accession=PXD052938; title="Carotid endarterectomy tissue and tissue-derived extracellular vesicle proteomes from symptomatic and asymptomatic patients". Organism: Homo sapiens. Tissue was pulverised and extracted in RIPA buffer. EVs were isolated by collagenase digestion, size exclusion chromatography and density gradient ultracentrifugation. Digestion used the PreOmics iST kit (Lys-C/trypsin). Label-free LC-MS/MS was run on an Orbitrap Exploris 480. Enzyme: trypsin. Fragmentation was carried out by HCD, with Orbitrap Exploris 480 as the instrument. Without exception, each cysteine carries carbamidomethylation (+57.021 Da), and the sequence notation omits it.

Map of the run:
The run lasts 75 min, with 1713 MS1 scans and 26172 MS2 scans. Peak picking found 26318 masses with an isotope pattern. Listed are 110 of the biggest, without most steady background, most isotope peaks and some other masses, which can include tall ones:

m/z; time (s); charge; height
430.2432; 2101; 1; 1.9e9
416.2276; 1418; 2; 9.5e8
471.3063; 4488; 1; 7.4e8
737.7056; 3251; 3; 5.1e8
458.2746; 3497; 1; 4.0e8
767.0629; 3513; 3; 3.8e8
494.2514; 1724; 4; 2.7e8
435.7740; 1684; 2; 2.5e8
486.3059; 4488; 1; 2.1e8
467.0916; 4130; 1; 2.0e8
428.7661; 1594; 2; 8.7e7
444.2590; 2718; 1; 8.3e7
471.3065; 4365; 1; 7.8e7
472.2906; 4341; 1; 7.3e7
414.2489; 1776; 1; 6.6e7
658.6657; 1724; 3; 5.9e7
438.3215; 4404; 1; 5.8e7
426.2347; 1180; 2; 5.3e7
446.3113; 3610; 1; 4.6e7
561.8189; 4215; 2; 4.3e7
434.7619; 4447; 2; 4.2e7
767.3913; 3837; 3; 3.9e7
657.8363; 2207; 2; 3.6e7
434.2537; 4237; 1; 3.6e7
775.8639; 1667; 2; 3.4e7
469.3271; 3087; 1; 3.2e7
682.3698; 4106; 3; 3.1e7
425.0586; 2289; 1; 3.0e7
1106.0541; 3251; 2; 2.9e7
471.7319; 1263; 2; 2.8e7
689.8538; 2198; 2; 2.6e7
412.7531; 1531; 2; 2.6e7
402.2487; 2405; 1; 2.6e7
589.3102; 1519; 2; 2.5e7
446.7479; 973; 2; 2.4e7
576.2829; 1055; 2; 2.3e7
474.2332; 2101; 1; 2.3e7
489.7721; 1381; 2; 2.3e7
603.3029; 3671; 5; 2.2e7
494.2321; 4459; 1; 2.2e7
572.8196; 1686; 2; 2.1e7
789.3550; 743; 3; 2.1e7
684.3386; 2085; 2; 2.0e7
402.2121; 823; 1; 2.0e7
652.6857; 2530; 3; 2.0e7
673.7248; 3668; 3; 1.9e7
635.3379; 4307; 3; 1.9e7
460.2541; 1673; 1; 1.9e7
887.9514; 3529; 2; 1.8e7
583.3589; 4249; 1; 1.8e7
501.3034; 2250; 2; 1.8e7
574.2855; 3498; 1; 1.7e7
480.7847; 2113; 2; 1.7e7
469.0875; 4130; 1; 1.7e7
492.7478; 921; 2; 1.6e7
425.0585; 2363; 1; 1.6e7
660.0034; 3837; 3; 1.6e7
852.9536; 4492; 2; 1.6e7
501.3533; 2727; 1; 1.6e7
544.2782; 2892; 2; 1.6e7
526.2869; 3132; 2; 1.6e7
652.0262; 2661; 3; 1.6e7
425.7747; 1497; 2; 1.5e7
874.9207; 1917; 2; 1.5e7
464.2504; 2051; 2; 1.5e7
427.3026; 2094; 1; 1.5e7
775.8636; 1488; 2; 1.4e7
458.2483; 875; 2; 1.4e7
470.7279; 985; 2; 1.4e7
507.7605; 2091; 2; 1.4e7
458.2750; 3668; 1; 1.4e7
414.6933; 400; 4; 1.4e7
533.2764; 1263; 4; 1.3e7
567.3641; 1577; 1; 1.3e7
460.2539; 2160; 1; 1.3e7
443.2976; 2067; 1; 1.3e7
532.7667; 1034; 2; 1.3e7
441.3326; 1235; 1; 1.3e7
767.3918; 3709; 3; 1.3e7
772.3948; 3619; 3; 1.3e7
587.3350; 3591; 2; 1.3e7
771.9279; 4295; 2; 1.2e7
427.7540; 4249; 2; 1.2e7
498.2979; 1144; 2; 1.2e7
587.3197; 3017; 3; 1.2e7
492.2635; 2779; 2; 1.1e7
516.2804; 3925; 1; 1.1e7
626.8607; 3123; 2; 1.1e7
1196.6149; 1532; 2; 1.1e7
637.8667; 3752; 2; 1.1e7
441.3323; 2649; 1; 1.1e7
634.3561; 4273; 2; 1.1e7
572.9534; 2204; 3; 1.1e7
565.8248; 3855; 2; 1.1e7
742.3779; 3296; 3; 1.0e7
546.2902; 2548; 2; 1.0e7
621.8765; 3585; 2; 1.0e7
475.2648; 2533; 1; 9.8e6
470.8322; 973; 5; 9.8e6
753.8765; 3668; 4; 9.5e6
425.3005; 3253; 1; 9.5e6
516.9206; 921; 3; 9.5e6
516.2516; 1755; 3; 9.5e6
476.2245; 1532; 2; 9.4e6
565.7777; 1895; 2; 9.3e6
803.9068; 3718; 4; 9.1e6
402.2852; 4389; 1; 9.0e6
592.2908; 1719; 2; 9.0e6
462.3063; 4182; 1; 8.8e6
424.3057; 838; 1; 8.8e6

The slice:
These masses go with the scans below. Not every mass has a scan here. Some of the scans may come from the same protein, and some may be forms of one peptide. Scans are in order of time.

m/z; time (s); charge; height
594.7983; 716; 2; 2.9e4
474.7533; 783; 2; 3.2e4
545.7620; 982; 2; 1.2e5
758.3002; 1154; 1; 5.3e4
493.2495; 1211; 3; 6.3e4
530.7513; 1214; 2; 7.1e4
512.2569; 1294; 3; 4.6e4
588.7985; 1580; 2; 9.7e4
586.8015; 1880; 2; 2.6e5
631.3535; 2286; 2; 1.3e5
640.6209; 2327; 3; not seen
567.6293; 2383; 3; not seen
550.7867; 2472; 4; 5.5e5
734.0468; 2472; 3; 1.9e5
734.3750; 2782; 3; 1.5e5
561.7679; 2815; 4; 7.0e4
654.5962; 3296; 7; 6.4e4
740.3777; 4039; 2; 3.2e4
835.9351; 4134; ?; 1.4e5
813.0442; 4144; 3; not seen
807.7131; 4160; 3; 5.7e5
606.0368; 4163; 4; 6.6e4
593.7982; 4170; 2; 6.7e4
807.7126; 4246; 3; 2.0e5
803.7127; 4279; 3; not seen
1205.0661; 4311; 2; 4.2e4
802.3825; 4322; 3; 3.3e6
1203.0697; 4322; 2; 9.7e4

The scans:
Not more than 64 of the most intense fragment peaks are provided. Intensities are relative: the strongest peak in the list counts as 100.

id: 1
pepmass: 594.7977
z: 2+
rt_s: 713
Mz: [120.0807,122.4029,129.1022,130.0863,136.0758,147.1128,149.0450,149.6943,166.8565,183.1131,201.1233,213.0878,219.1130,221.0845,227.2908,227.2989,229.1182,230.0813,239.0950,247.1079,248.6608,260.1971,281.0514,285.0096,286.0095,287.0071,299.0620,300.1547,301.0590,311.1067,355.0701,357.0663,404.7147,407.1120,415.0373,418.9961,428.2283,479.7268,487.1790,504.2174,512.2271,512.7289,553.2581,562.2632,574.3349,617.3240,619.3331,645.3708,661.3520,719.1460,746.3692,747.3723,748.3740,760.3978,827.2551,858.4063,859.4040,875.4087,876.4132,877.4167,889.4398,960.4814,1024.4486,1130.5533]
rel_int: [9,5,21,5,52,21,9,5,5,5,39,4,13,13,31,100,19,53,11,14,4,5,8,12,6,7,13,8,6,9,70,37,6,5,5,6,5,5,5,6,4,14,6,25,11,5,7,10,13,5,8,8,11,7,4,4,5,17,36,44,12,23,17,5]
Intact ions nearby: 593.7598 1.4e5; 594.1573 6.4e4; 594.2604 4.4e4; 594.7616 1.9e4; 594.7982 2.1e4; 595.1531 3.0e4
Shortlist:
- DLAEDAPW[Oxidation]KK	35%
- DLAEDAP[Oxidation]WKK	30%
The peaks do not settle the modification site.
Source protein: Filamin-A (FLNA, P21333) (or a close relative), if the peptide is right
Fragment ions (first sequence): 129.1022 is y1-18, 130.0863 is y1-17, 147.1128 is y1, 201.1233 is a2, 229.1182 is b2, 300.1547 is b3, 574.3349 is y4, 645.3708 is y5, 760.3978 is y6, 889.4398 is y7, 960.4814 is y8

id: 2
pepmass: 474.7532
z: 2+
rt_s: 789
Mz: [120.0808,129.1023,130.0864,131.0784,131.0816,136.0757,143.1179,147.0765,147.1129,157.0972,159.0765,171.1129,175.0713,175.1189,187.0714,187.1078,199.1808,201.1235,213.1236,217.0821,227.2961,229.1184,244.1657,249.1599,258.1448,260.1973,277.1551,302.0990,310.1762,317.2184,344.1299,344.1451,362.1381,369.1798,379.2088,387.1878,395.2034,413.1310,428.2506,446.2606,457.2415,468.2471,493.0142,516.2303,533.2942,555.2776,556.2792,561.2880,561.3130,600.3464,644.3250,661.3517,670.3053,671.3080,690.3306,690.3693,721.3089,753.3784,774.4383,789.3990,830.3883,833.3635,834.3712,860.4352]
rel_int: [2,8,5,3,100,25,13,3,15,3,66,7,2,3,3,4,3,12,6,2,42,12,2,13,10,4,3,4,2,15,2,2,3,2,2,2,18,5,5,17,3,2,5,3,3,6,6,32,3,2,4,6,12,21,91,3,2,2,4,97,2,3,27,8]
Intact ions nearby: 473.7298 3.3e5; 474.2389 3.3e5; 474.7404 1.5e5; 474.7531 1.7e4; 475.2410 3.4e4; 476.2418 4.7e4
Shortlist:
- SSLQESGLK	75%
- SSLQSEGLK	10%
These differ by one swap of neighbours.
Source protein: Filamin-A (FLNA, P21333), if the peptide is right
Fragment ions (first sequence): 129.1023 is y1-18, 130.0864 is y1-17, 147.0765 is a2, 147.1129 is y1, 175.0713 is b2, 258.1448 is y5-18^2, 260.1973 is y2, 317.2184 is y3, 379.2088 is y7-17^2, 533.2942 is y5, 644.3250 is y6-17, 661.3517 is y6, 774.4383 is y7

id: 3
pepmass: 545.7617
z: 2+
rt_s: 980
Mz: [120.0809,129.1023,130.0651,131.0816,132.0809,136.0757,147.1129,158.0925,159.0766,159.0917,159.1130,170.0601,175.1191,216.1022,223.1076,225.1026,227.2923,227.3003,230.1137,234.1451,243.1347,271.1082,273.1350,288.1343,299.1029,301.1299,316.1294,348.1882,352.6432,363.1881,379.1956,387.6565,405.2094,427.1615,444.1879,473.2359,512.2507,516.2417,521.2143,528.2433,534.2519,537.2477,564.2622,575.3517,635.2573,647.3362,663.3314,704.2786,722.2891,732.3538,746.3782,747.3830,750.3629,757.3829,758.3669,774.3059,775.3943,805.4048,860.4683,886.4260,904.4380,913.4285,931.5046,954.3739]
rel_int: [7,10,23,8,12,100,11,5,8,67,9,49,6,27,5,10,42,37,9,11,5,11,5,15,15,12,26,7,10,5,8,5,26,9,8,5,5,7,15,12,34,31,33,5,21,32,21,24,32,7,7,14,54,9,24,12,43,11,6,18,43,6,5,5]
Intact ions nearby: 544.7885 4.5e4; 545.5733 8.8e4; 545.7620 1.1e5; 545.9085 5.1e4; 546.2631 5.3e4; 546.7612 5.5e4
Shortlist:
- WEQIEGNSK	99%
Source protein: Polypeptide N-acetylgalactosaminyltransferase 2 (GALNT2, Q10471)
Fragment ions: 129.1023 is y1-18, 147.1129 is y1, 159.0917 is imm. W, 234.1451 is y2, 288.1343 is a2, 316.1294 is b2, 348.1882 is y3, 379.1956 is y7-18^2, 405.2094 is y4, 427.1615 is b3-17, 444.1879 is b3, 516.2417 is y5-18, 534.2519 is y5, 537.2477 is precursor-17^2, 647.3362 is y6, 757.3829 is y7-18, 758.3669 is y7-17, 775.3943 is y7, 886.4260 is y8-18, 904.4380 is y8
Likely also present: HYGYNSYSVSNSEK [z=3] - 301.1299 is b2, 363.1881 is y3, 521.2143 is b4, 564.2622 is y5, 635.2573 is b5, 663.3314 is y6, 722.2891 is b6, 750.3629 is y7, 913.4285 is y8

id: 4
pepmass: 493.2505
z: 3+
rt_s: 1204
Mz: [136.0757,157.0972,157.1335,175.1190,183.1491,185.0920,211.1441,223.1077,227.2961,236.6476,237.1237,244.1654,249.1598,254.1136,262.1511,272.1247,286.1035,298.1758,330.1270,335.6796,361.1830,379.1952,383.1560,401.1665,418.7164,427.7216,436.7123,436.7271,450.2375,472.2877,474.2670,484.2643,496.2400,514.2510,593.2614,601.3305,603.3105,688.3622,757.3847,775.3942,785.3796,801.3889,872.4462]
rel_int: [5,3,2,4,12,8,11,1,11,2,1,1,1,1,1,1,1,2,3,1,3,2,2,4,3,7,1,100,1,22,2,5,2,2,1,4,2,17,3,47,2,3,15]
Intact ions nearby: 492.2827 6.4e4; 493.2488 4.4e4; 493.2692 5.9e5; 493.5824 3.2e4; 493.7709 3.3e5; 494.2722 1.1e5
Shortlist:
- LLRM[Oxidation]ESEELADR	90%
Source protein: Ectonucleoside triphosphate diphosphohydrolase 1 (ENTPD1, P49961)
Fragment ions: 175.1190 is y1, 361.1830 is y3, 474.2670 is y4, 603.3105 is y5, 801.3889 is y7-18
Likely also present: LPSSEPLSR [z=2] - 211.1441 is b2, 262.1511 is y2, 298.1758 is b3, 472.2877 is y4, 514.2510 is b5, 601.3305 is y5, 688.3622 is y6, 775.3942 is y7, 872.4462 is y8

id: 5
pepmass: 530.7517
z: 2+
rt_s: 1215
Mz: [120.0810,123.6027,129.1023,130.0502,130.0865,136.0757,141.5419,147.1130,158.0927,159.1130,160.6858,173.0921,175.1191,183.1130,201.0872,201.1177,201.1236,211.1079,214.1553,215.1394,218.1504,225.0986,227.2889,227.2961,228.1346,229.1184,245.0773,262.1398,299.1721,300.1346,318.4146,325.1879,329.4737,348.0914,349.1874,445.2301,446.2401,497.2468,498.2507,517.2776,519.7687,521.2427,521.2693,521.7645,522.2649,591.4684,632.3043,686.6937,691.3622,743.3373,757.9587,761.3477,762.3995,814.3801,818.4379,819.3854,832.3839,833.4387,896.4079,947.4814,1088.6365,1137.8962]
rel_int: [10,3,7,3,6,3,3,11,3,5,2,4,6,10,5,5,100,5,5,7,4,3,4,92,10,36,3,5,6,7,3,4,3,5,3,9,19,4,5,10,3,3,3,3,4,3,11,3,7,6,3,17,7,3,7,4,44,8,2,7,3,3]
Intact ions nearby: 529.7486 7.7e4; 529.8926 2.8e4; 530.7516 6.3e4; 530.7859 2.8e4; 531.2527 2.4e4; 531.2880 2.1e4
Shortlist:
- DLAEDAPW[Oxidation]K	70%
Source protein: Filamin-A (FLNA, P21333) (or a close relative), if the peptide is right
Fragment ions: 129.1023 is y1-18, 130.0865 is y1-17, 147.1130 is y1, 173.0921 is internal-AE-28, 201.0872 is internal-AE, 201.1236 is a2, 211.1079 is b2-18, 229.1184 is b2, 245.0773 is internal-ED, 300.1346 is internal-PW[Oxidation], 349.1874 is y2, 446.2401 is y3, 517.2776 is y4, 632.3043 is y5, 743.3373 is y6-18, 761.3477 is y6, 814.3801 is y7-18, 832.3839 is y7

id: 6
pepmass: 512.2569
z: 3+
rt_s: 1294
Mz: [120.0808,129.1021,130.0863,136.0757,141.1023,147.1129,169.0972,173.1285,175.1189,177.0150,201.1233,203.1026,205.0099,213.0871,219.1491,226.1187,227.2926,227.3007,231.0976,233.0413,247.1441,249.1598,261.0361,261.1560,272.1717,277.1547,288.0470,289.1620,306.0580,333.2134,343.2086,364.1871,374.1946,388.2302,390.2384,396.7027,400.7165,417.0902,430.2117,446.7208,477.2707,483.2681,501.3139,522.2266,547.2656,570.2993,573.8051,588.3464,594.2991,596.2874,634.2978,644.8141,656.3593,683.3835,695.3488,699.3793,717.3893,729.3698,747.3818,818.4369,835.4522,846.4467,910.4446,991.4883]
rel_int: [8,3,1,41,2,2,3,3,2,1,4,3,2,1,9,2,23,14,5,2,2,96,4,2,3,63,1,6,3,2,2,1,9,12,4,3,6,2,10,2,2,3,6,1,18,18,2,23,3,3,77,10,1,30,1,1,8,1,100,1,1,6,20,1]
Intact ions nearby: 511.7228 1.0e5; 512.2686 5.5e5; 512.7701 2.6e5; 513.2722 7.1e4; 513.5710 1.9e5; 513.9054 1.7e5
Shortlist:
- FVPAEM[Dioxidation]GTHTVSVK	40%
Source protein: Filamin-A (FLNA, P21333), if the peptide is right
Fragment ions: 120.0808 is imm. F, 129.1021 is y1-18, 130.0863 is y1-17, 147.1129 is y1, 219.1491 is a2, 247.1441 is b2, 333.2134 is y3, 430.2117 is y12^3, 596.2874 is y11^2, 644.8141 is y12^2, 991.4883 is y9

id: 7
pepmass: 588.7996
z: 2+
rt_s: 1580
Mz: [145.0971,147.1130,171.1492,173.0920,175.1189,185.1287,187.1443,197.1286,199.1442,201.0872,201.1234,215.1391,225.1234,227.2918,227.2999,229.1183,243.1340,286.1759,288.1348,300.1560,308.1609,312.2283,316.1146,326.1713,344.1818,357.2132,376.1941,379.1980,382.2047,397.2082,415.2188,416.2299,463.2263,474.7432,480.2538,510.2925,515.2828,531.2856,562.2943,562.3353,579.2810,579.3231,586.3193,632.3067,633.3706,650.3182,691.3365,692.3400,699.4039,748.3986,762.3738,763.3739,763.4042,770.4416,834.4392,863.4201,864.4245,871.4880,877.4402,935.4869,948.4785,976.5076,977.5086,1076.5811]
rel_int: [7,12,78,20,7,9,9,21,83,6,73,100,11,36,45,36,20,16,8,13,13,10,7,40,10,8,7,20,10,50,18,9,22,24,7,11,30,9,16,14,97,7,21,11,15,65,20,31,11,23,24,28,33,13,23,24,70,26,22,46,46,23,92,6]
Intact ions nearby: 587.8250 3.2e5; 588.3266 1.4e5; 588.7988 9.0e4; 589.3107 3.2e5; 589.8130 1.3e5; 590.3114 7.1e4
Shortlist:
- DLAEDAPW[Trp->Kynurenin]KK	80%
Source protein: Filamin-A (FLNA, P21333) (or a close relative), if the peptide is right
Fragment ions: 147.1130 is y1, 201.1234 is a2, 229.1183 is b2, 300.1560 is b3, 474.7432 is y8^2, 531.2856 is y9^2, 562.3353 is y4, 633.3706 is y5, 748.3986 is y6, 877.4402 is y7, 948.4785 is y8

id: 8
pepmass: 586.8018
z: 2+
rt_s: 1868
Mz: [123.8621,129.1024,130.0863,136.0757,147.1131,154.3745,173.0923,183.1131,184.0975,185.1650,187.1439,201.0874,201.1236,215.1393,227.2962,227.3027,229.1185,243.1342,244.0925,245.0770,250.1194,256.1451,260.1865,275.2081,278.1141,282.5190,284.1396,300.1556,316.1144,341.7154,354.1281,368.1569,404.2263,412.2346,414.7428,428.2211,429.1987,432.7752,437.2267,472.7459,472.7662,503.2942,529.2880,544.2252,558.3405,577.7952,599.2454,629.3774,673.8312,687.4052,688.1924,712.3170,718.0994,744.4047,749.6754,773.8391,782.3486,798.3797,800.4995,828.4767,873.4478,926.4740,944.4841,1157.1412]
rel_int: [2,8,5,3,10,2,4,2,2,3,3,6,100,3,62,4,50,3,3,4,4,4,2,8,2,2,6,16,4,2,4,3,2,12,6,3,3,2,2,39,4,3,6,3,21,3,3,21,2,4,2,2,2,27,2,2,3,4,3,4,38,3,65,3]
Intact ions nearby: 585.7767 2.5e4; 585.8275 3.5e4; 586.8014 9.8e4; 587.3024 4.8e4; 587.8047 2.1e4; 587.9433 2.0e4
Shortlist:
- DLAEDAPWKK	99%
Source protein: Filamin-A (FLNA, P21333) (or a close relative)
Fragment ions: 129.1024 is y1-18, 130.0863 is y1-17, 147.1131 is y1, 173.0923 is internal-AE-28, 201.0874 is internal-AE, 201.1236 is a2, 229.1185 is b2, 245.0770 is internal-ED, 256.1451 is internal-PW-28, 275.2081 is y2, 284.1396 is internal-PW, 300.1556 is b3, 316.1144 is internal-AED, 412.2346 is internal-PWK, 428.2211 is y7-18^2, 429.1987 is b4, 437.2267 is y7^2, 472.7459 is y8^2, 529.2880 is y9^2, 544.2252 is b5, 558.3405 is y4, 577.7952 is precursor-18^2, 629.3774 is y5, 712.3170 is b7, 744.4047 is y6, 873.4478 is y7, 926.4740 is y8-18, 944.4841 is y8

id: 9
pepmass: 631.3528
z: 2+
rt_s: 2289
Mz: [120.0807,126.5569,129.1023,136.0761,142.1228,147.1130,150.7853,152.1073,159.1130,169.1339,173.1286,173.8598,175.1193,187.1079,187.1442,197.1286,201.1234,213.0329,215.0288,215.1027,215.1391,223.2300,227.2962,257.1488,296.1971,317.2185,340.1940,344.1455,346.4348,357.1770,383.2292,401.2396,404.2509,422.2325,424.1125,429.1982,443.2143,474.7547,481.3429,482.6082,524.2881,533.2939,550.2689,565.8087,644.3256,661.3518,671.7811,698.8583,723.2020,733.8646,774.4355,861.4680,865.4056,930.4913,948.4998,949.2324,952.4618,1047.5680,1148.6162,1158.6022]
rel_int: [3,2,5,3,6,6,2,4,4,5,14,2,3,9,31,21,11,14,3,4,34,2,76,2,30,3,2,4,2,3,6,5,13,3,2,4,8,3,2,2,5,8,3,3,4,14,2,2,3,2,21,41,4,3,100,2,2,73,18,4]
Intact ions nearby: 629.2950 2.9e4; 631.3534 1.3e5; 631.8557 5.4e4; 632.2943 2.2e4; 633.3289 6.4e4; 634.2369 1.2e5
Shortlist:
- LTVSSLQESGLK	99%
Source protein: Filamin-A (FLNA, P21333)
Fragment ions: 129.1023 is y1-18, 147.1130 is y1, 159.1130 is internal-VS-28, 173.1286 is internal-TV-28, 187.1079 is internal-VS, 187.1442 is a2, 197.1286 is b2-18, 201.1234 is internal-TV, 215.1391 is b2, 296.1971 is b3-18, 317.2185 is y3, 383.2292 is b4-18, 401.2396 is b4, 404.2509 is y4, 422.2325 is y8-18^2, 474.7547 is y9^2, 524.2881 is y10^2, 533.2939 is y5, 565.8087 is y11-18^2, 644.3256 is y6-17, 661.3518 is y6, 774.4355 is y7, 861.4680 is y8, 930.4913 is y9-18, 948.4998 is y9, 1047.5680 is y10, 1148.6162 is y11

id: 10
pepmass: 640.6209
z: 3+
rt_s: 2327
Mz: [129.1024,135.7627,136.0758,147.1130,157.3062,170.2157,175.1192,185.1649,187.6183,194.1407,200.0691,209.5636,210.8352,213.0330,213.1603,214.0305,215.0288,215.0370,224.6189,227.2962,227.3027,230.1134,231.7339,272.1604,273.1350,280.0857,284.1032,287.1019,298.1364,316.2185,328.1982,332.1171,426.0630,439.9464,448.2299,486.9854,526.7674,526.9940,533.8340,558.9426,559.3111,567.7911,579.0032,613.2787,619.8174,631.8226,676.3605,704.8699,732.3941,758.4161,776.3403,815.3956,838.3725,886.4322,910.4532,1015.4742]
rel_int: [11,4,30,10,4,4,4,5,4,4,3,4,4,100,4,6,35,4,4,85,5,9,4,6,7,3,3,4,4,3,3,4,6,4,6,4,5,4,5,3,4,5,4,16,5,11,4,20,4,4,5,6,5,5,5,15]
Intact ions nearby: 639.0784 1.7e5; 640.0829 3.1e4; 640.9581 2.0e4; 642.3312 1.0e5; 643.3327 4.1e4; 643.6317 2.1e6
Shortlist:
- HVQTM[Oxidation]YEEAYNDYLK	90%
Source protein: Tetraspanin-2 (TSPAN2, O60636)
Fragment ions: 129.1024 is y1-18, 136.0758 is imm. Y, 147.1130 is y1, 224.6189 is b4-18^2, 298.1364 is b5-18^2, 448.2299 is b4-18, 613.2787 is b5, 776.3403 is b6, 815.3956 is y6, 886.4322 is y7, 1015.4742 is y8

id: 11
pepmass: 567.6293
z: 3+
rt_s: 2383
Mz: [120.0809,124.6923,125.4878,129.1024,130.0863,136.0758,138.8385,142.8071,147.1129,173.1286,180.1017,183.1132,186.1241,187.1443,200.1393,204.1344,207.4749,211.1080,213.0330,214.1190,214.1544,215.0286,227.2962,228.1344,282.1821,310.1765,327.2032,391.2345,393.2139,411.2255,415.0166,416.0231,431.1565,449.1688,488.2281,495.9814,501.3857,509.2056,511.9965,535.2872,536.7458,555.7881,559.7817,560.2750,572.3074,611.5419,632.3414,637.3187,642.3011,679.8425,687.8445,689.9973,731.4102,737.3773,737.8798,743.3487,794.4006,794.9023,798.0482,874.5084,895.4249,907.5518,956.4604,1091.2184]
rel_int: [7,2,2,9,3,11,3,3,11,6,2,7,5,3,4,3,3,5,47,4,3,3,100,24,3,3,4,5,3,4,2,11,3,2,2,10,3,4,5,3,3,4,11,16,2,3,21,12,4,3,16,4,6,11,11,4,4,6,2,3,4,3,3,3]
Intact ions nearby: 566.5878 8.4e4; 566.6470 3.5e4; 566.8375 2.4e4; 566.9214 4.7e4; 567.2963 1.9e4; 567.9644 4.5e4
Shortlist:
- LNVTYGGHQVPGSPFK	99%
Source protein: Filamin-A (FLNA, P21333)
Fragment ions: 120.0809 is imm. F, 129.1024 is y1-18, 130.0863 is y1-17, 136.0758 is imm. Y, 147.1129 is y1, 200.1393 is a2, 211.1080 is b2-17, 228.1344 is b2, 310.1765 is b3-17, 327.2032 is b3, 391.2345 is y3, 411.2255 is b4-17, 535.2872 is y5, 555.7881 is y11^2, 632.3414 is y6, 637.3187 is y12^2, 687.8445 is y13^2, 731.4102 is y7, 737.3773 is y14^2, 737.8798 is y14^2 isotope, 794.4006 is y15^2, 794.9023 is y15^2 isotope

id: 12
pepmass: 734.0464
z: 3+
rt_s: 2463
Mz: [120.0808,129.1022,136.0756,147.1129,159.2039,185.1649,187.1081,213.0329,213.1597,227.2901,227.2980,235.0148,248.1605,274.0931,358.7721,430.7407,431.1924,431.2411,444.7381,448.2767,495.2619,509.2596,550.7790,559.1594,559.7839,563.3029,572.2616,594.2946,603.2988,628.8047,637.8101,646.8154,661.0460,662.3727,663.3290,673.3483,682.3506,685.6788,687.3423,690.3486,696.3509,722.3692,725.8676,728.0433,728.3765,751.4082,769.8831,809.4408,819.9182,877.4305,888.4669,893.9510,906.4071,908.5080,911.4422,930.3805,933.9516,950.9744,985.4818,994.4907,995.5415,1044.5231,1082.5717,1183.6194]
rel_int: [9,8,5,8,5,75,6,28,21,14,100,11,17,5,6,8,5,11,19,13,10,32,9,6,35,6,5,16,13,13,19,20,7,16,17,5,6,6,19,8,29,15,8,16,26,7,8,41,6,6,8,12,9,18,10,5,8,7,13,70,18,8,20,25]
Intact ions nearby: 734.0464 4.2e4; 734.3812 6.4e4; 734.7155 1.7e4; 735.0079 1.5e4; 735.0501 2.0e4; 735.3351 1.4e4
Shortlist:
- LVSNHSLHETSSVFVDSLTK	99%
Source protein: Filamin-A (FLNA, P21333)
Fragment ions: 120.0808 is imm. F, 129.1022 is y1-18, 147.1129 is y1, 185.1649 is a2, 187.1081 is internal-VS, 213.1597 is b2, 248.1605 is y2, 444.7381 is b8^2, 448.2767 is y4, 509.2596 is b9^2, 550.7790 is b10-18^2, 559.7839 is b10^2, 563.3029 is y5, 594.2946 is b11-18^2, 603.2988 is b11^2, 637.8101 is b12-18^2, 646.8154 is b12^2, 662.3727 is y6, 663.3290 is y18^3, 687.3423 is b13-18^2, 696.3509 is b13^2, 728.0433 is precursor-18^3, 728.3765 is precursor-17^3, 751.4082 is b7, 769.8831 is b14^2, 809.4408 is y7, 888.4669 is b8, 893.9510 is y16^2, 908.5080 is y8, 911.4422 is b17-18^2, 950.9744 is y17^2, 985.4818 is y18-18^2, 994.4907 is y18^2, 995.5415 is y9, 1082.5717 is y10, 1183.6194 is y11

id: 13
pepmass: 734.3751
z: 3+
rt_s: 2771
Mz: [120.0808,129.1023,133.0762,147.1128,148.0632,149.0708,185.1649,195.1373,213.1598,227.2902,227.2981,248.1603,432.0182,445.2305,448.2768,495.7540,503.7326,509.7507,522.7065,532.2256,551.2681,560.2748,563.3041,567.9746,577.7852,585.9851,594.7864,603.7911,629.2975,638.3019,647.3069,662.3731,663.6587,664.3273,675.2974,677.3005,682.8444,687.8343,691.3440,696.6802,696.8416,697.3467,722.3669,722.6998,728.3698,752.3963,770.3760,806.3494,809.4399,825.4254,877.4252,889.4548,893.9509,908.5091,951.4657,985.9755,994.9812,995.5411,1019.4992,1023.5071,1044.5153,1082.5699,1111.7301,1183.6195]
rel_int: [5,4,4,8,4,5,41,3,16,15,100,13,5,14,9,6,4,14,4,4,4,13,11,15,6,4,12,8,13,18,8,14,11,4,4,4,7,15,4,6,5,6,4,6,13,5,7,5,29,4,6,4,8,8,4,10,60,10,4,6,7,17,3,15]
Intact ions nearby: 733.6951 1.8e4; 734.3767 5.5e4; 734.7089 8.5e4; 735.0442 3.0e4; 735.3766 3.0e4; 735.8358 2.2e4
Relative to scan 12, the neutral mass is about 0.99 Da heavier. Recurring here: that scan's y5, y6, y7, y8, y9, y10, y11 and y16^2. Moved by the same mass, divided by the ion's charge: scan 12's b7 to 752.3963, b8 to 889.4548, b8^2 to 445.2305, b9^2 to 509.7507, b10^2 to 560.2748.
Shortlist:
- LVSN[Deamidated]HSLHETSSVFVDSLTK	99%
Source protein: Filamin-A (FLNA, P21333)
Fragment ions: 120.0808 is imm. F, 129.1023 is y1-18, 147.1128 is y1, 185.1649 is a2, 213.1598 is b2, 248.1603 is y2, 445.2305 is b8^2, 448.2768 is y4, 509.7507 is b9^2, 551.2681 is b10-18^2, 560.2748 is b10^2, 563.3041 is y5, 594.7864 is b11-18^2, 603.7911 is b11^2, 638.3019 is b12-18^2, 647.3069 is b12^2, 662.3731 is y6, 663.6587 is y18^3, 687.8343 is b13-18^2, 696.6802 is y19^3, 696.8416 is b13^2, 697.3467 is b13^2 isotope, 728.3698 is precursor-18^3, 752.3963 is b7, 770.3760 is b14^2, 809.4399 is y7, 825.4254 is y15^2, 877.4252 is b16^2, 889.4548 is b8, 893.9509 is y16^2, 908.5091 is y8, 951.4657 is y17^2, 985.9755 is y18-18^2, 994.9812 is y18^2, 995.5411 is y9, 1019.4992 is b19-17^2, 1044.5153 is y19^2, 1082.5699 is y10, 1183.6195 is y11

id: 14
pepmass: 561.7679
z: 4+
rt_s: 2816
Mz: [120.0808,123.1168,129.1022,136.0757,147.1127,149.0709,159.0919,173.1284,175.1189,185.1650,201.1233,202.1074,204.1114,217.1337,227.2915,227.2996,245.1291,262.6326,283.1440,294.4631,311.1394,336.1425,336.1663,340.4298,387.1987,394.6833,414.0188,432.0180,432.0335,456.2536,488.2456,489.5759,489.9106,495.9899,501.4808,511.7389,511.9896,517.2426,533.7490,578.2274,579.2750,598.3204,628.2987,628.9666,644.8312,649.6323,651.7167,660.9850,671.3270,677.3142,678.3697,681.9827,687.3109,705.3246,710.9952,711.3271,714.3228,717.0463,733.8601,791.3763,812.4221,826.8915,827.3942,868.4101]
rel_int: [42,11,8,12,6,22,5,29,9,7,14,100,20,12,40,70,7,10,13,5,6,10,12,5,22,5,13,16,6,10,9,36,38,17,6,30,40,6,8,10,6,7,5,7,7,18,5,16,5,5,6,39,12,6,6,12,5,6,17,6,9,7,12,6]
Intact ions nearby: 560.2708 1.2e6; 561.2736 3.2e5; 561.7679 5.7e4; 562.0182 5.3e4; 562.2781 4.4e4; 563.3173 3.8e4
Shortlist:
- LSPFM[Oxidation]ADIRDAPQDFHPDR	99%
Source protein: Filamin-A (FLNA, P21333)
Fragment ions: 120.0808 is imm. F, 173.1284 is a2, 175.1189 is y1, 201.1233 is b2, 262.6326 is y4^2, 336.1663 is y5^2, 387.1987 is y3, 456.2536 is internal-ADIR, 489.5759 is y12^3, 489.9106 is y12^3 isotope, 511.7389 is y17^4, 511.9896 is y17^4 isotope, 578.2274 is internal-PFM[Oxidation]AD, 649.6323 is y16^3, 671.3270 is y5, 677.3142 is y11^2, 681.9827 is y17^3, 710.9952 is y18^3, 711.3271 is y18^3 isotope, 733.8601 is y12^2, 791.3763 is y13^2, 826.8915 is y14^2, 827.3942 is y14^2 isotope

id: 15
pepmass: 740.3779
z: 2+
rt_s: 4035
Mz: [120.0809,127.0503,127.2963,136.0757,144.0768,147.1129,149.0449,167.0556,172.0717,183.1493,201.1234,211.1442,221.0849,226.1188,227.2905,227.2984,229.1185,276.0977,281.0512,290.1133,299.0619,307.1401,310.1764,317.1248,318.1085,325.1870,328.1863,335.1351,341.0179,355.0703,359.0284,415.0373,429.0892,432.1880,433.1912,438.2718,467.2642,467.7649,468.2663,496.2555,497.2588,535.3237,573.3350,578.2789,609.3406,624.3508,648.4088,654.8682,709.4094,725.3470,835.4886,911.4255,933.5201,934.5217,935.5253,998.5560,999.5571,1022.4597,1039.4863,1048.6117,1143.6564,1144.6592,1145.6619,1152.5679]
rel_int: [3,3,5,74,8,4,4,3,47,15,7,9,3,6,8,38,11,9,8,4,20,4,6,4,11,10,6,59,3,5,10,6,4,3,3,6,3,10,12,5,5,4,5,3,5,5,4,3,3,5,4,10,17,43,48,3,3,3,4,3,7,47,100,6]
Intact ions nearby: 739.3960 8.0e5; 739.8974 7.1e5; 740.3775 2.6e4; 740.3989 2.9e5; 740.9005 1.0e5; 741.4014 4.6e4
Shortlist:
- EVVLQWFTENSK	90%
Source protein: Aminopeptidase N (ANPEP, P15144)
Fragment ions: 120.0809 is imm. F, 147.1129 is y1, 201.1234 is a2, 229.1185 is b2, 310.1764 is b3-18, 328.1863 is b3, 578.2789 is y5, 725.3470 is y6, 911.4255 is y7, 1022.4597 is y8-17, 1039.4863 is y8, 1152.5679 is y9
Likely also present: NGYPIPQVIWYK [z=2] - 172.0717 is b2, 335.1351 is b3, 432.1880 is b4, 496.2555 is y3, 609.3406 is y4, 933.5201 is y7, 1143.6564 is y9

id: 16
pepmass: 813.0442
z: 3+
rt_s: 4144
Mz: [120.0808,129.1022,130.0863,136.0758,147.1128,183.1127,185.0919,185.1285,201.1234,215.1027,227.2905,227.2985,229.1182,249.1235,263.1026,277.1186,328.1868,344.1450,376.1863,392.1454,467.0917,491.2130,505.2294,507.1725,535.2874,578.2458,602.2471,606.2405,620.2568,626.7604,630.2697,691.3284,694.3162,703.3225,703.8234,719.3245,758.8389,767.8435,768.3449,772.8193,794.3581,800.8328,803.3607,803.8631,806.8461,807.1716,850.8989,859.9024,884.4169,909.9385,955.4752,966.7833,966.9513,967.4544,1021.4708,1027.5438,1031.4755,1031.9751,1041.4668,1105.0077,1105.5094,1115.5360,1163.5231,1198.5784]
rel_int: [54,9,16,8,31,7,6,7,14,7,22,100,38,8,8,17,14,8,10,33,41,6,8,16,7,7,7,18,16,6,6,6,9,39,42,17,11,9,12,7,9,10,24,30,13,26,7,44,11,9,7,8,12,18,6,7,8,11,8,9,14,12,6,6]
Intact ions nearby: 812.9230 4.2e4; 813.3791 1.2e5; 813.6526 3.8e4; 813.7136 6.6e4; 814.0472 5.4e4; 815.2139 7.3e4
Shortlist:
- IDFEDVIAEPEGTHSFDGIW[Dioxidation]K	85%
Source protein: Caveolin-1 (CAV1, Q03135)
Fragment ions: 120.0808 is imm. F, 129.1022 is y1-18, 130.0863 is y1-17, 147.1128 is y1, 185.1285 is internal-IA, 201.1234 is a2, 215.1027 is internal-DV, 229.1182 is b2, 249.1235 is internal-FE-28, 263.1026 is internal-DF, 277.1186 is internal-FE, 328.1868 is internal-DVI, 344.1450 is internal-EDV, 376.1863 is b3, 392.1454 is internal-DFE, 491.2130 is internal-FEDV, 505.2294 is b4, 507.1725 is internal-DFED, 535.2874 is y4, 602.2471 is b5-18, 620.2568 is b5, 691.3284 is a6, 694.3162 is y12-18^2, 703.3225 is y12^2, 703.8234 is y12^2 isotope, 719.3245 is b6, 758.8389 is y13-18^2, 767.8435 is y13^2, 768.3449 is y13^2 isotope, 794.3581 is y14-18^2, 803.3607 is y14^2, 803.8631 is y14^2 isotope, 850.8989 is y15-18^2, 859.9024 is y15^2, 884.4169 is y7, 966.9513 is y17^2, 967.4544 is y17^2 isotope, 1021.4708 is y8, 1031.4755 is y18^2, 1031.9751 is y18^2 isotope, 1105.0077 is y19^2, 1105.5094 is y19^2 isotope

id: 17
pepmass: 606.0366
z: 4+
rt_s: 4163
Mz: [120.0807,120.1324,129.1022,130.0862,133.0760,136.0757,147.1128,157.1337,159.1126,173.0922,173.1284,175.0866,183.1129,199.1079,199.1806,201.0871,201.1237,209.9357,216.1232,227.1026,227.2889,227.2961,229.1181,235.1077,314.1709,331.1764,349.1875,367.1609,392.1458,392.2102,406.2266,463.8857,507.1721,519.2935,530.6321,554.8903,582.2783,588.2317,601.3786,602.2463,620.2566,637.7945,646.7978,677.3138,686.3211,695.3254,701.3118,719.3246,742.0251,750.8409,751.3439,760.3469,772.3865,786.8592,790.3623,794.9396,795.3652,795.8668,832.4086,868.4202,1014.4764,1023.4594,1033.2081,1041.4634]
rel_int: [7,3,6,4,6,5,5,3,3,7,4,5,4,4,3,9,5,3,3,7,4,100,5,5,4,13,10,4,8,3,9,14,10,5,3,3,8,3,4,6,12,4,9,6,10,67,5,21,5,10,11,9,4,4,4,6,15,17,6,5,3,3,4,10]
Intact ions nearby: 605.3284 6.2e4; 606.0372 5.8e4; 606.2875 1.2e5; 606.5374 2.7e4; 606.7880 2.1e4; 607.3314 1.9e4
Relative to scan 16, this peptide measures about 15.99 Da lighter. Recurring here: that scan's b2, b5, b6 and y1. Moved by the same mass, divided by the ion's charge: scan 16's y4 to 519.2935, y7 to 868.4202, y12^2 to 695.3254, y14^2 to 795.3652.
Shortlist:
- IDFEDVIAEPEGTHSFDGIW[Oxidation]K	90%
Source protein: Caveolin-1 (CAV1, Q03135)
Fragment ions: 120.0807 is imm. F, 129.1022 is y1-18, 130.0862 is y1-17, 147.1128 is y1, 173.0922 is internal-AE-28, 199.1079 is internal-EP-28, 201.0871 is internal-AE, 201.1237 is a2, 227.1026 is internal-EP, 229.1181 is b2, 235.1077 is internal-SF, 314.1709 is internal-IAE, 331.1764 is y2-18, 349.1875 is y2, 392.1458 is internal-DFE, 463.8857 is y12^3, 507.1721 is internal-DFED, 519.2935 is y4, 582.2783 is y10^2, 602.2463 is b5-18, 620.2566 is b5, 637.7945 is y11-18^2, 646.7978 is y11^2, 686.3211 is y12-18^2, 695.3254 is y12^2, 701.3118 is b6-18, 719.3246 is b6, 750.8409 is y13-18^2, 751.3439 is y13-18^2 isotope, 786.8592 is y14-17^2, 795.3652 is y14^2, 795.8668 is y14^2 isotope, 832.4086 is b7, 868.4202 is y7, 1014.4764 is b9-18

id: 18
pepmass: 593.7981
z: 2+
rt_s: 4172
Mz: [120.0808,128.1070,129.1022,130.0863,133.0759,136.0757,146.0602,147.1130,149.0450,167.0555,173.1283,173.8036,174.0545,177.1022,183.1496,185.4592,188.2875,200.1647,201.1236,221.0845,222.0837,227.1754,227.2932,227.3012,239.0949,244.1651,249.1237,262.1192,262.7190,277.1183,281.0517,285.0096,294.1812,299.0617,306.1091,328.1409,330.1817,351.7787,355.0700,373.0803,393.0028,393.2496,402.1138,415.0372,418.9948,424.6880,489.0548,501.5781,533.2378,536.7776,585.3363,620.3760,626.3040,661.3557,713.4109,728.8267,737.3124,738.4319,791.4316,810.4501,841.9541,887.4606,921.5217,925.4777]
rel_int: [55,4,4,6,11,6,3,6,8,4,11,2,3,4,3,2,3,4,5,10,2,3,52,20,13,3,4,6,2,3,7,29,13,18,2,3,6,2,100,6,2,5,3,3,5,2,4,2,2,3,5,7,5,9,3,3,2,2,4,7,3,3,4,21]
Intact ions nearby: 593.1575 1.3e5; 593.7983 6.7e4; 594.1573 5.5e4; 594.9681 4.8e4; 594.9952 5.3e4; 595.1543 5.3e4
Shortlist:
- GGFDW[Trp->Kynurenin]NLVFK	90%
Source protein: Polypeptide N-acetylgalactosaminyltransferase 2 (GALNT2, Q10471)
Fragment ions: 120.0808 is imm. F, 129.1022 is y1-18, 130.0863 is y1-17, 147.1130 is y1, 262.1192 is b3, 294.1812 is y2, 393.2496 is y3, 533.2378 is internal-DW[Trp->Kynurenin]NL, 536.7776 is y8^2, 620.3760 is y5, 810.4501 is y6, 925.4777 is y7

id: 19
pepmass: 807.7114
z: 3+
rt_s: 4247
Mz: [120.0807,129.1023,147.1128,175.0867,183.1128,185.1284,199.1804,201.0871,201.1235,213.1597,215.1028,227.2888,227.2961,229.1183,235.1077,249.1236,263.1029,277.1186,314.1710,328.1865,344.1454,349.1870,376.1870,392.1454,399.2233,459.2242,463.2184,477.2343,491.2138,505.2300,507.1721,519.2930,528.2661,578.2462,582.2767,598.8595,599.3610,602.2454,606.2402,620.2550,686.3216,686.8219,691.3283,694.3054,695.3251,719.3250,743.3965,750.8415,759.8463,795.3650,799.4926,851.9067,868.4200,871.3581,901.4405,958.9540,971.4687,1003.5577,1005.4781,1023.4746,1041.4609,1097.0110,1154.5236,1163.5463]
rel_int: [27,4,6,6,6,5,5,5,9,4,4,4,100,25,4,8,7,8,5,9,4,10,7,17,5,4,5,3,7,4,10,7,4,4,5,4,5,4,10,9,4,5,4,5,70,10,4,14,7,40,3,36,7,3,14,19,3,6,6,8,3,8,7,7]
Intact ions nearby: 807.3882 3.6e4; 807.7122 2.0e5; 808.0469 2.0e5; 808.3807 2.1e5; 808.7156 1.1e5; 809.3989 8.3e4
Same neutral mass as scan 17, at another charge. Shared peaks include scan 17's b6, y1, y2, y4, y7, y10^2, y12^2 and y14^2.
Shortlist:
- IDFEDVIAEPEGTHSFDGIW[Oxidation]K	90%
Source protein: Caveolin-1 (CAV1, Q03135)
Fragment ions: 120.0807 is imm. F, 129.1023 is y1-18, 147.1128 is y1, 185.1284 is internal-IA, 201.0871 is internal-AE, 201.1235 is a2, 213.1597 is internal-VI, 215.1028 is internal-DV, 229.1183 is b2, 235.1077 is internal-SF, 249.1236 is internal-FE-28, 263.1029 is internal-DF, 277.1186 is internal-FE, 314.1710 is internal-IAE, 328.1865 is internal-DVI, 344.1454 is internal-EDV, 349.1870 is y2, 376.1870 is b3, 392.1454 is internal-DFE, 399.2233 is internal-DVIA, 477.2343 is a4, 491.2138 is internal-FEDV, 505.2300 is b4, 507.1721 is internal-DFED, 519.2930 is y4, 582.2767 is y10^2, 602.2454 is b5-18, 620.2550 is b5, 686.3216 is y12-18^2, 686.8219 is y12-18^2 isotope, 691.3283 is a6, 695.3251 is y12^2, 719.3250 is b6, 750.8415 is y13-18^2, 759.8463 is y13^2, 795.3650 is y14^2, 851.9067 is y15^2, 868.4200 is y7, 901.4405 is y16^2, 958.9540 is y17^2, 1005.4781 is y8, 1023.4746 is y18^2, 1097.0110 is y19^2, 1154.5236 is y20^2, 1163.5463 is y10

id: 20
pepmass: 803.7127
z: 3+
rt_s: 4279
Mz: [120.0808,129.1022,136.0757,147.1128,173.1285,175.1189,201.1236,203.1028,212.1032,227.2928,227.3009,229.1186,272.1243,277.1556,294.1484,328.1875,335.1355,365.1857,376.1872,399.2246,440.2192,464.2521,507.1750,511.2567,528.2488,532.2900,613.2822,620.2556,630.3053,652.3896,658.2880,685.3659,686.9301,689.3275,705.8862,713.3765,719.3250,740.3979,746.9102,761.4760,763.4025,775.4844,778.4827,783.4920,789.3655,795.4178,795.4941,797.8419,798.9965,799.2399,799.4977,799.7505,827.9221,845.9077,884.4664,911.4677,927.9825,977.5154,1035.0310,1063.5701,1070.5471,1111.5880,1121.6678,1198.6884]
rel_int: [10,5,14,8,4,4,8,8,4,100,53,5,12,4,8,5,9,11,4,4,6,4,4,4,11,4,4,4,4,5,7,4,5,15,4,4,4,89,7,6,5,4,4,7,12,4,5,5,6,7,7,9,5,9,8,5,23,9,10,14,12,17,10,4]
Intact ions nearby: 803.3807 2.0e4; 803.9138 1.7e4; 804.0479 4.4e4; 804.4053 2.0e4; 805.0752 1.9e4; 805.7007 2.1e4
Shortlist:
- IDFEDVIAEPEGTHSFDGIW[Trp->Kynurenin]K	30%
Source protein: Caveolin-1 (CAV1, Q03135), if the peptide is right
Fragment ions: 120.0808 is imm. F, 129.1022 is y1-18, 147.1128 is y1, 201.1236 is a2, 229.1186 is b2, 376.1872 is b3, 620.2556 is b5, 689.3275 is y12^2, 719.3250 is b6, 789.3655 is y14^2, 845.9077 is y15^2

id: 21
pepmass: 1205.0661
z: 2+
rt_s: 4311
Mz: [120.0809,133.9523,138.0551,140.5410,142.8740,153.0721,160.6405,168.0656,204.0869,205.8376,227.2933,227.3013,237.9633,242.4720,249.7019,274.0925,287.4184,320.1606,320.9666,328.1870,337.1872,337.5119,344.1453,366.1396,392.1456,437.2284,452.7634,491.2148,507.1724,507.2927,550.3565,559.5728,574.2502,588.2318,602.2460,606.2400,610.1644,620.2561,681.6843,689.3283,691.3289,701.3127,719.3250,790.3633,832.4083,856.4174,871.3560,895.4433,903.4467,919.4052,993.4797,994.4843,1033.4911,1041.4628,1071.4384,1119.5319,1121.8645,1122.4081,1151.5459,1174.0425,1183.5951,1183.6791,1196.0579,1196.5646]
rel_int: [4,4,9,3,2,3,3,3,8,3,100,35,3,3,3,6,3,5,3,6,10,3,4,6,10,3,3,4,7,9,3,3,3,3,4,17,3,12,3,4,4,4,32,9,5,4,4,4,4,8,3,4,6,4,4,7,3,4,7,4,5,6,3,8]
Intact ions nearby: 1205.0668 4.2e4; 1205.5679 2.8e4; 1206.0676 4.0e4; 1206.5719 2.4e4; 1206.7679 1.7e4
Against scan 19, this peptide measures about 11.99 Da lighter. Recurring here: scan 19's b5 and b6. Shifted by that mass: scan 19's y2 to 337.1872, y4 to 507.2927, y7 to 856.4174, y8 to 993.4797, y10 to 1151.5459.
Shortlist:
- IDFEDVIAEPEGTHSFDGIW[Trp->Kynurenin]K	75%
Source protein: Caveolin-1 (CAV1, Q03135), if the peptide is right
Fragment ions: 120.0809 is imm. F, 320.1606 is y2-17, 328.1870 is internal-DVI, 337.1872 is y2, 344.1453 is internal-EDV, 392.1456 is internal-DFE, 491.2148 is internal-FEDV, 507.1724 is internal-DFED, 507.2927 is y4, 602.2460 is b5-18, 620.2561 is b5, 689.3283 is y12^2, 691.3289 is a6, 701.3127 is b6-18, 719.3250 is b6, 832.4083 is b7, 856.4174 is y7, 895.4433 is y16^2, 903.4467 is b8, 993.4797 is y8, 994.4843 is y8 isotope, 1151.5459 is y10, 1196.0579 is precursor-18^2, 1196.5646 is precursor-18^2 isotope

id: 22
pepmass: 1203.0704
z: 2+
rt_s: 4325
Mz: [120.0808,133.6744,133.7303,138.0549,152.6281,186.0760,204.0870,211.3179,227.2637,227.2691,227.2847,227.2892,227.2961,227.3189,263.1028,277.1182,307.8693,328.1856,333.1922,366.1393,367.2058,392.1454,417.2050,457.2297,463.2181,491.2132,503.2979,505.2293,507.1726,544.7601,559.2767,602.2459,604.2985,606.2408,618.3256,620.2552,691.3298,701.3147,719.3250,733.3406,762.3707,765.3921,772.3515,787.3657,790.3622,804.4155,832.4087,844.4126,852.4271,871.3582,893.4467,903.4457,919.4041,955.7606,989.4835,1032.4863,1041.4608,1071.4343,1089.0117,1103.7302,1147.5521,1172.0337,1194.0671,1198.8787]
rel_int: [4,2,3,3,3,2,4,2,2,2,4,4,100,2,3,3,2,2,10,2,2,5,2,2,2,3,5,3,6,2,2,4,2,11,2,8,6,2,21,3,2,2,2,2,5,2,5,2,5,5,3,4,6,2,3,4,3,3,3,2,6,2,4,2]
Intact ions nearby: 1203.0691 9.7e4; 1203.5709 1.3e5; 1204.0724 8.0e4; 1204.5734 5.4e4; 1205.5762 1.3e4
Relative to scan 19, this peptide measures about 15.99 Da lighter. Recurring here: scan 19's b4, b5 and b6. Moved by the same mass: scan 19's y2 to 333.1922, y4 to 503.2979, y7 to 852.4271, y8 to 989.4835, y10 to 1147.5521.
Shortlist:
- IDFEDVIAEPEGTHSFDGIWK	99%
Source protein: Caveolin-1 (CAV1, Q03135)
Fragment ions: 120.0808 is imm. F, 328.1856 is internal-DVI, 333.1922 is y2, 392.1454 is internal-DFE, 457.2297 is internal-EDVI, 491.2132 is internal-FEDV, 503.2979 is y4, 505.2293 is b4, 507.1726 is internal-DFED, 602.2459 is b5-18, 618.3256 is y5, 620.2552 is b5, 691.3298 is a6, 701.3147 is b6-18, 719.3250 is b6, 765.3921 is y6, 787.3657 is y14^2, 804.4155 is a7, 832.4087 is b7, 852.4271 is y7, 893.4467 is y16^2, 903.4457 is b8, 989.4835 is y8, 1032.4863 is b9, 1089.0117 is y19^2, 1147.5521 is y10, 1194.0671 is precursor-18^2

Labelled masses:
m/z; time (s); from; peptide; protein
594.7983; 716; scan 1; DLAEDAPW[Oxidation]KK (only a guess); FLNA (or a close relative), if the peptide is right
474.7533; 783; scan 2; SSLQESGLK (uncertain); FLNA, if the peptide is right
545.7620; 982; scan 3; WEQIEGNSK; GALNT2
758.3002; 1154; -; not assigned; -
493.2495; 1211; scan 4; LLRM[Oxidation]ESEELADR; ENTPD1
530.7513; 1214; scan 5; DLAEDAPW[Oxidation]K (uncertain); FLNA (or a close relative), if the peptide is right
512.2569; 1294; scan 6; FVPAEM[Dioxidation]GTHTVSVK (only a guess); FLNA, if the peptide is right
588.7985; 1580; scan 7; DLAEDAPW[Trp->Kynurenin]KK (uncertain); FLNA (or a close relative), if the peptide is right
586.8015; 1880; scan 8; DLAEDAPWKK; FLNA (or a close relative)
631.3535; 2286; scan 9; LTVSSLQESGLK; FLNA
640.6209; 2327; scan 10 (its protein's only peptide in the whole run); HVQTM[Oxidation]YEEAYNDYLK; TSPAN2 (rests on one peptide)
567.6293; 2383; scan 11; LNVTYGGHQVPGSPFK; FLNA
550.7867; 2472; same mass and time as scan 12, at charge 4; LVSNHSLHETSSVFVDSLTK; FLNA
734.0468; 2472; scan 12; LVSNHSLHETSSVFVDSLTK; FLNA
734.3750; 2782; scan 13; LVSN[Deamidated]HSLHETSSVFVDSLTK; FLNA
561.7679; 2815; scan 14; LSPFM[Oxidation]ADIRDAPQDFHPDR; FLNA
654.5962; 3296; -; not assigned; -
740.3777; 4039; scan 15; EVVLQWFTENSK; ANPEP
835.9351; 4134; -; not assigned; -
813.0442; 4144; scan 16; IDFEDVIAEPEGTHSFDGIW[Dioxidation]K; CAV1
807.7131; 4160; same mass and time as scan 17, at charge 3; IDFEDVIAEPEGTHSFDGIW[Oxidation]K; CAV1
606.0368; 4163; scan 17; IDFEDVIAEPEGTHSFDGIW[Oxidation]K; CAV1
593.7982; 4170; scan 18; GGFDW[Trp->Kynurenin]NLVFK; GALNT2
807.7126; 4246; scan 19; IDFEDVIAEPEGTHSFDGIW[Oxidation]K; CAV1
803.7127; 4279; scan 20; IDFEDVIAEPEGTHSFDGIW[Trp->Kynurenin]K (only a guess); CAV1, if the peptide is right
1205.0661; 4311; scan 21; IDFEDVIAEPEGTHSFDGIW[Trp->Kynurenin]K (uncertain); CAV1, if the peptide is right
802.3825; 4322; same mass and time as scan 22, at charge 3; IDFEDVIAEPEGTHSFDGIWK; CAV1
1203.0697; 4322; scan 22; IDFEDVIAEPEGTHSFDGIWK; CAV1

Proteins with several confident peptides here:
- Scans 3 and 18: 2 peptides of Polypeptide N-acetylgalactosaminyltransferase 2 (GALNT2, Q10471). These scans cover residues 272-281 and 522-530 of its 571 residues.
- Scans 8, 9, 11, 12, 13 and 14: 5 peptides of Filamin-A (FLNA, P21333). These scans cover residues 34-43, 656-674, 1424-1439, 2335-2346 and 2521-2540 of its 2647 residues. 1 of the peptides could also come from a close relative. Scans 1, 2, 5, 6 and 7 may belong here too.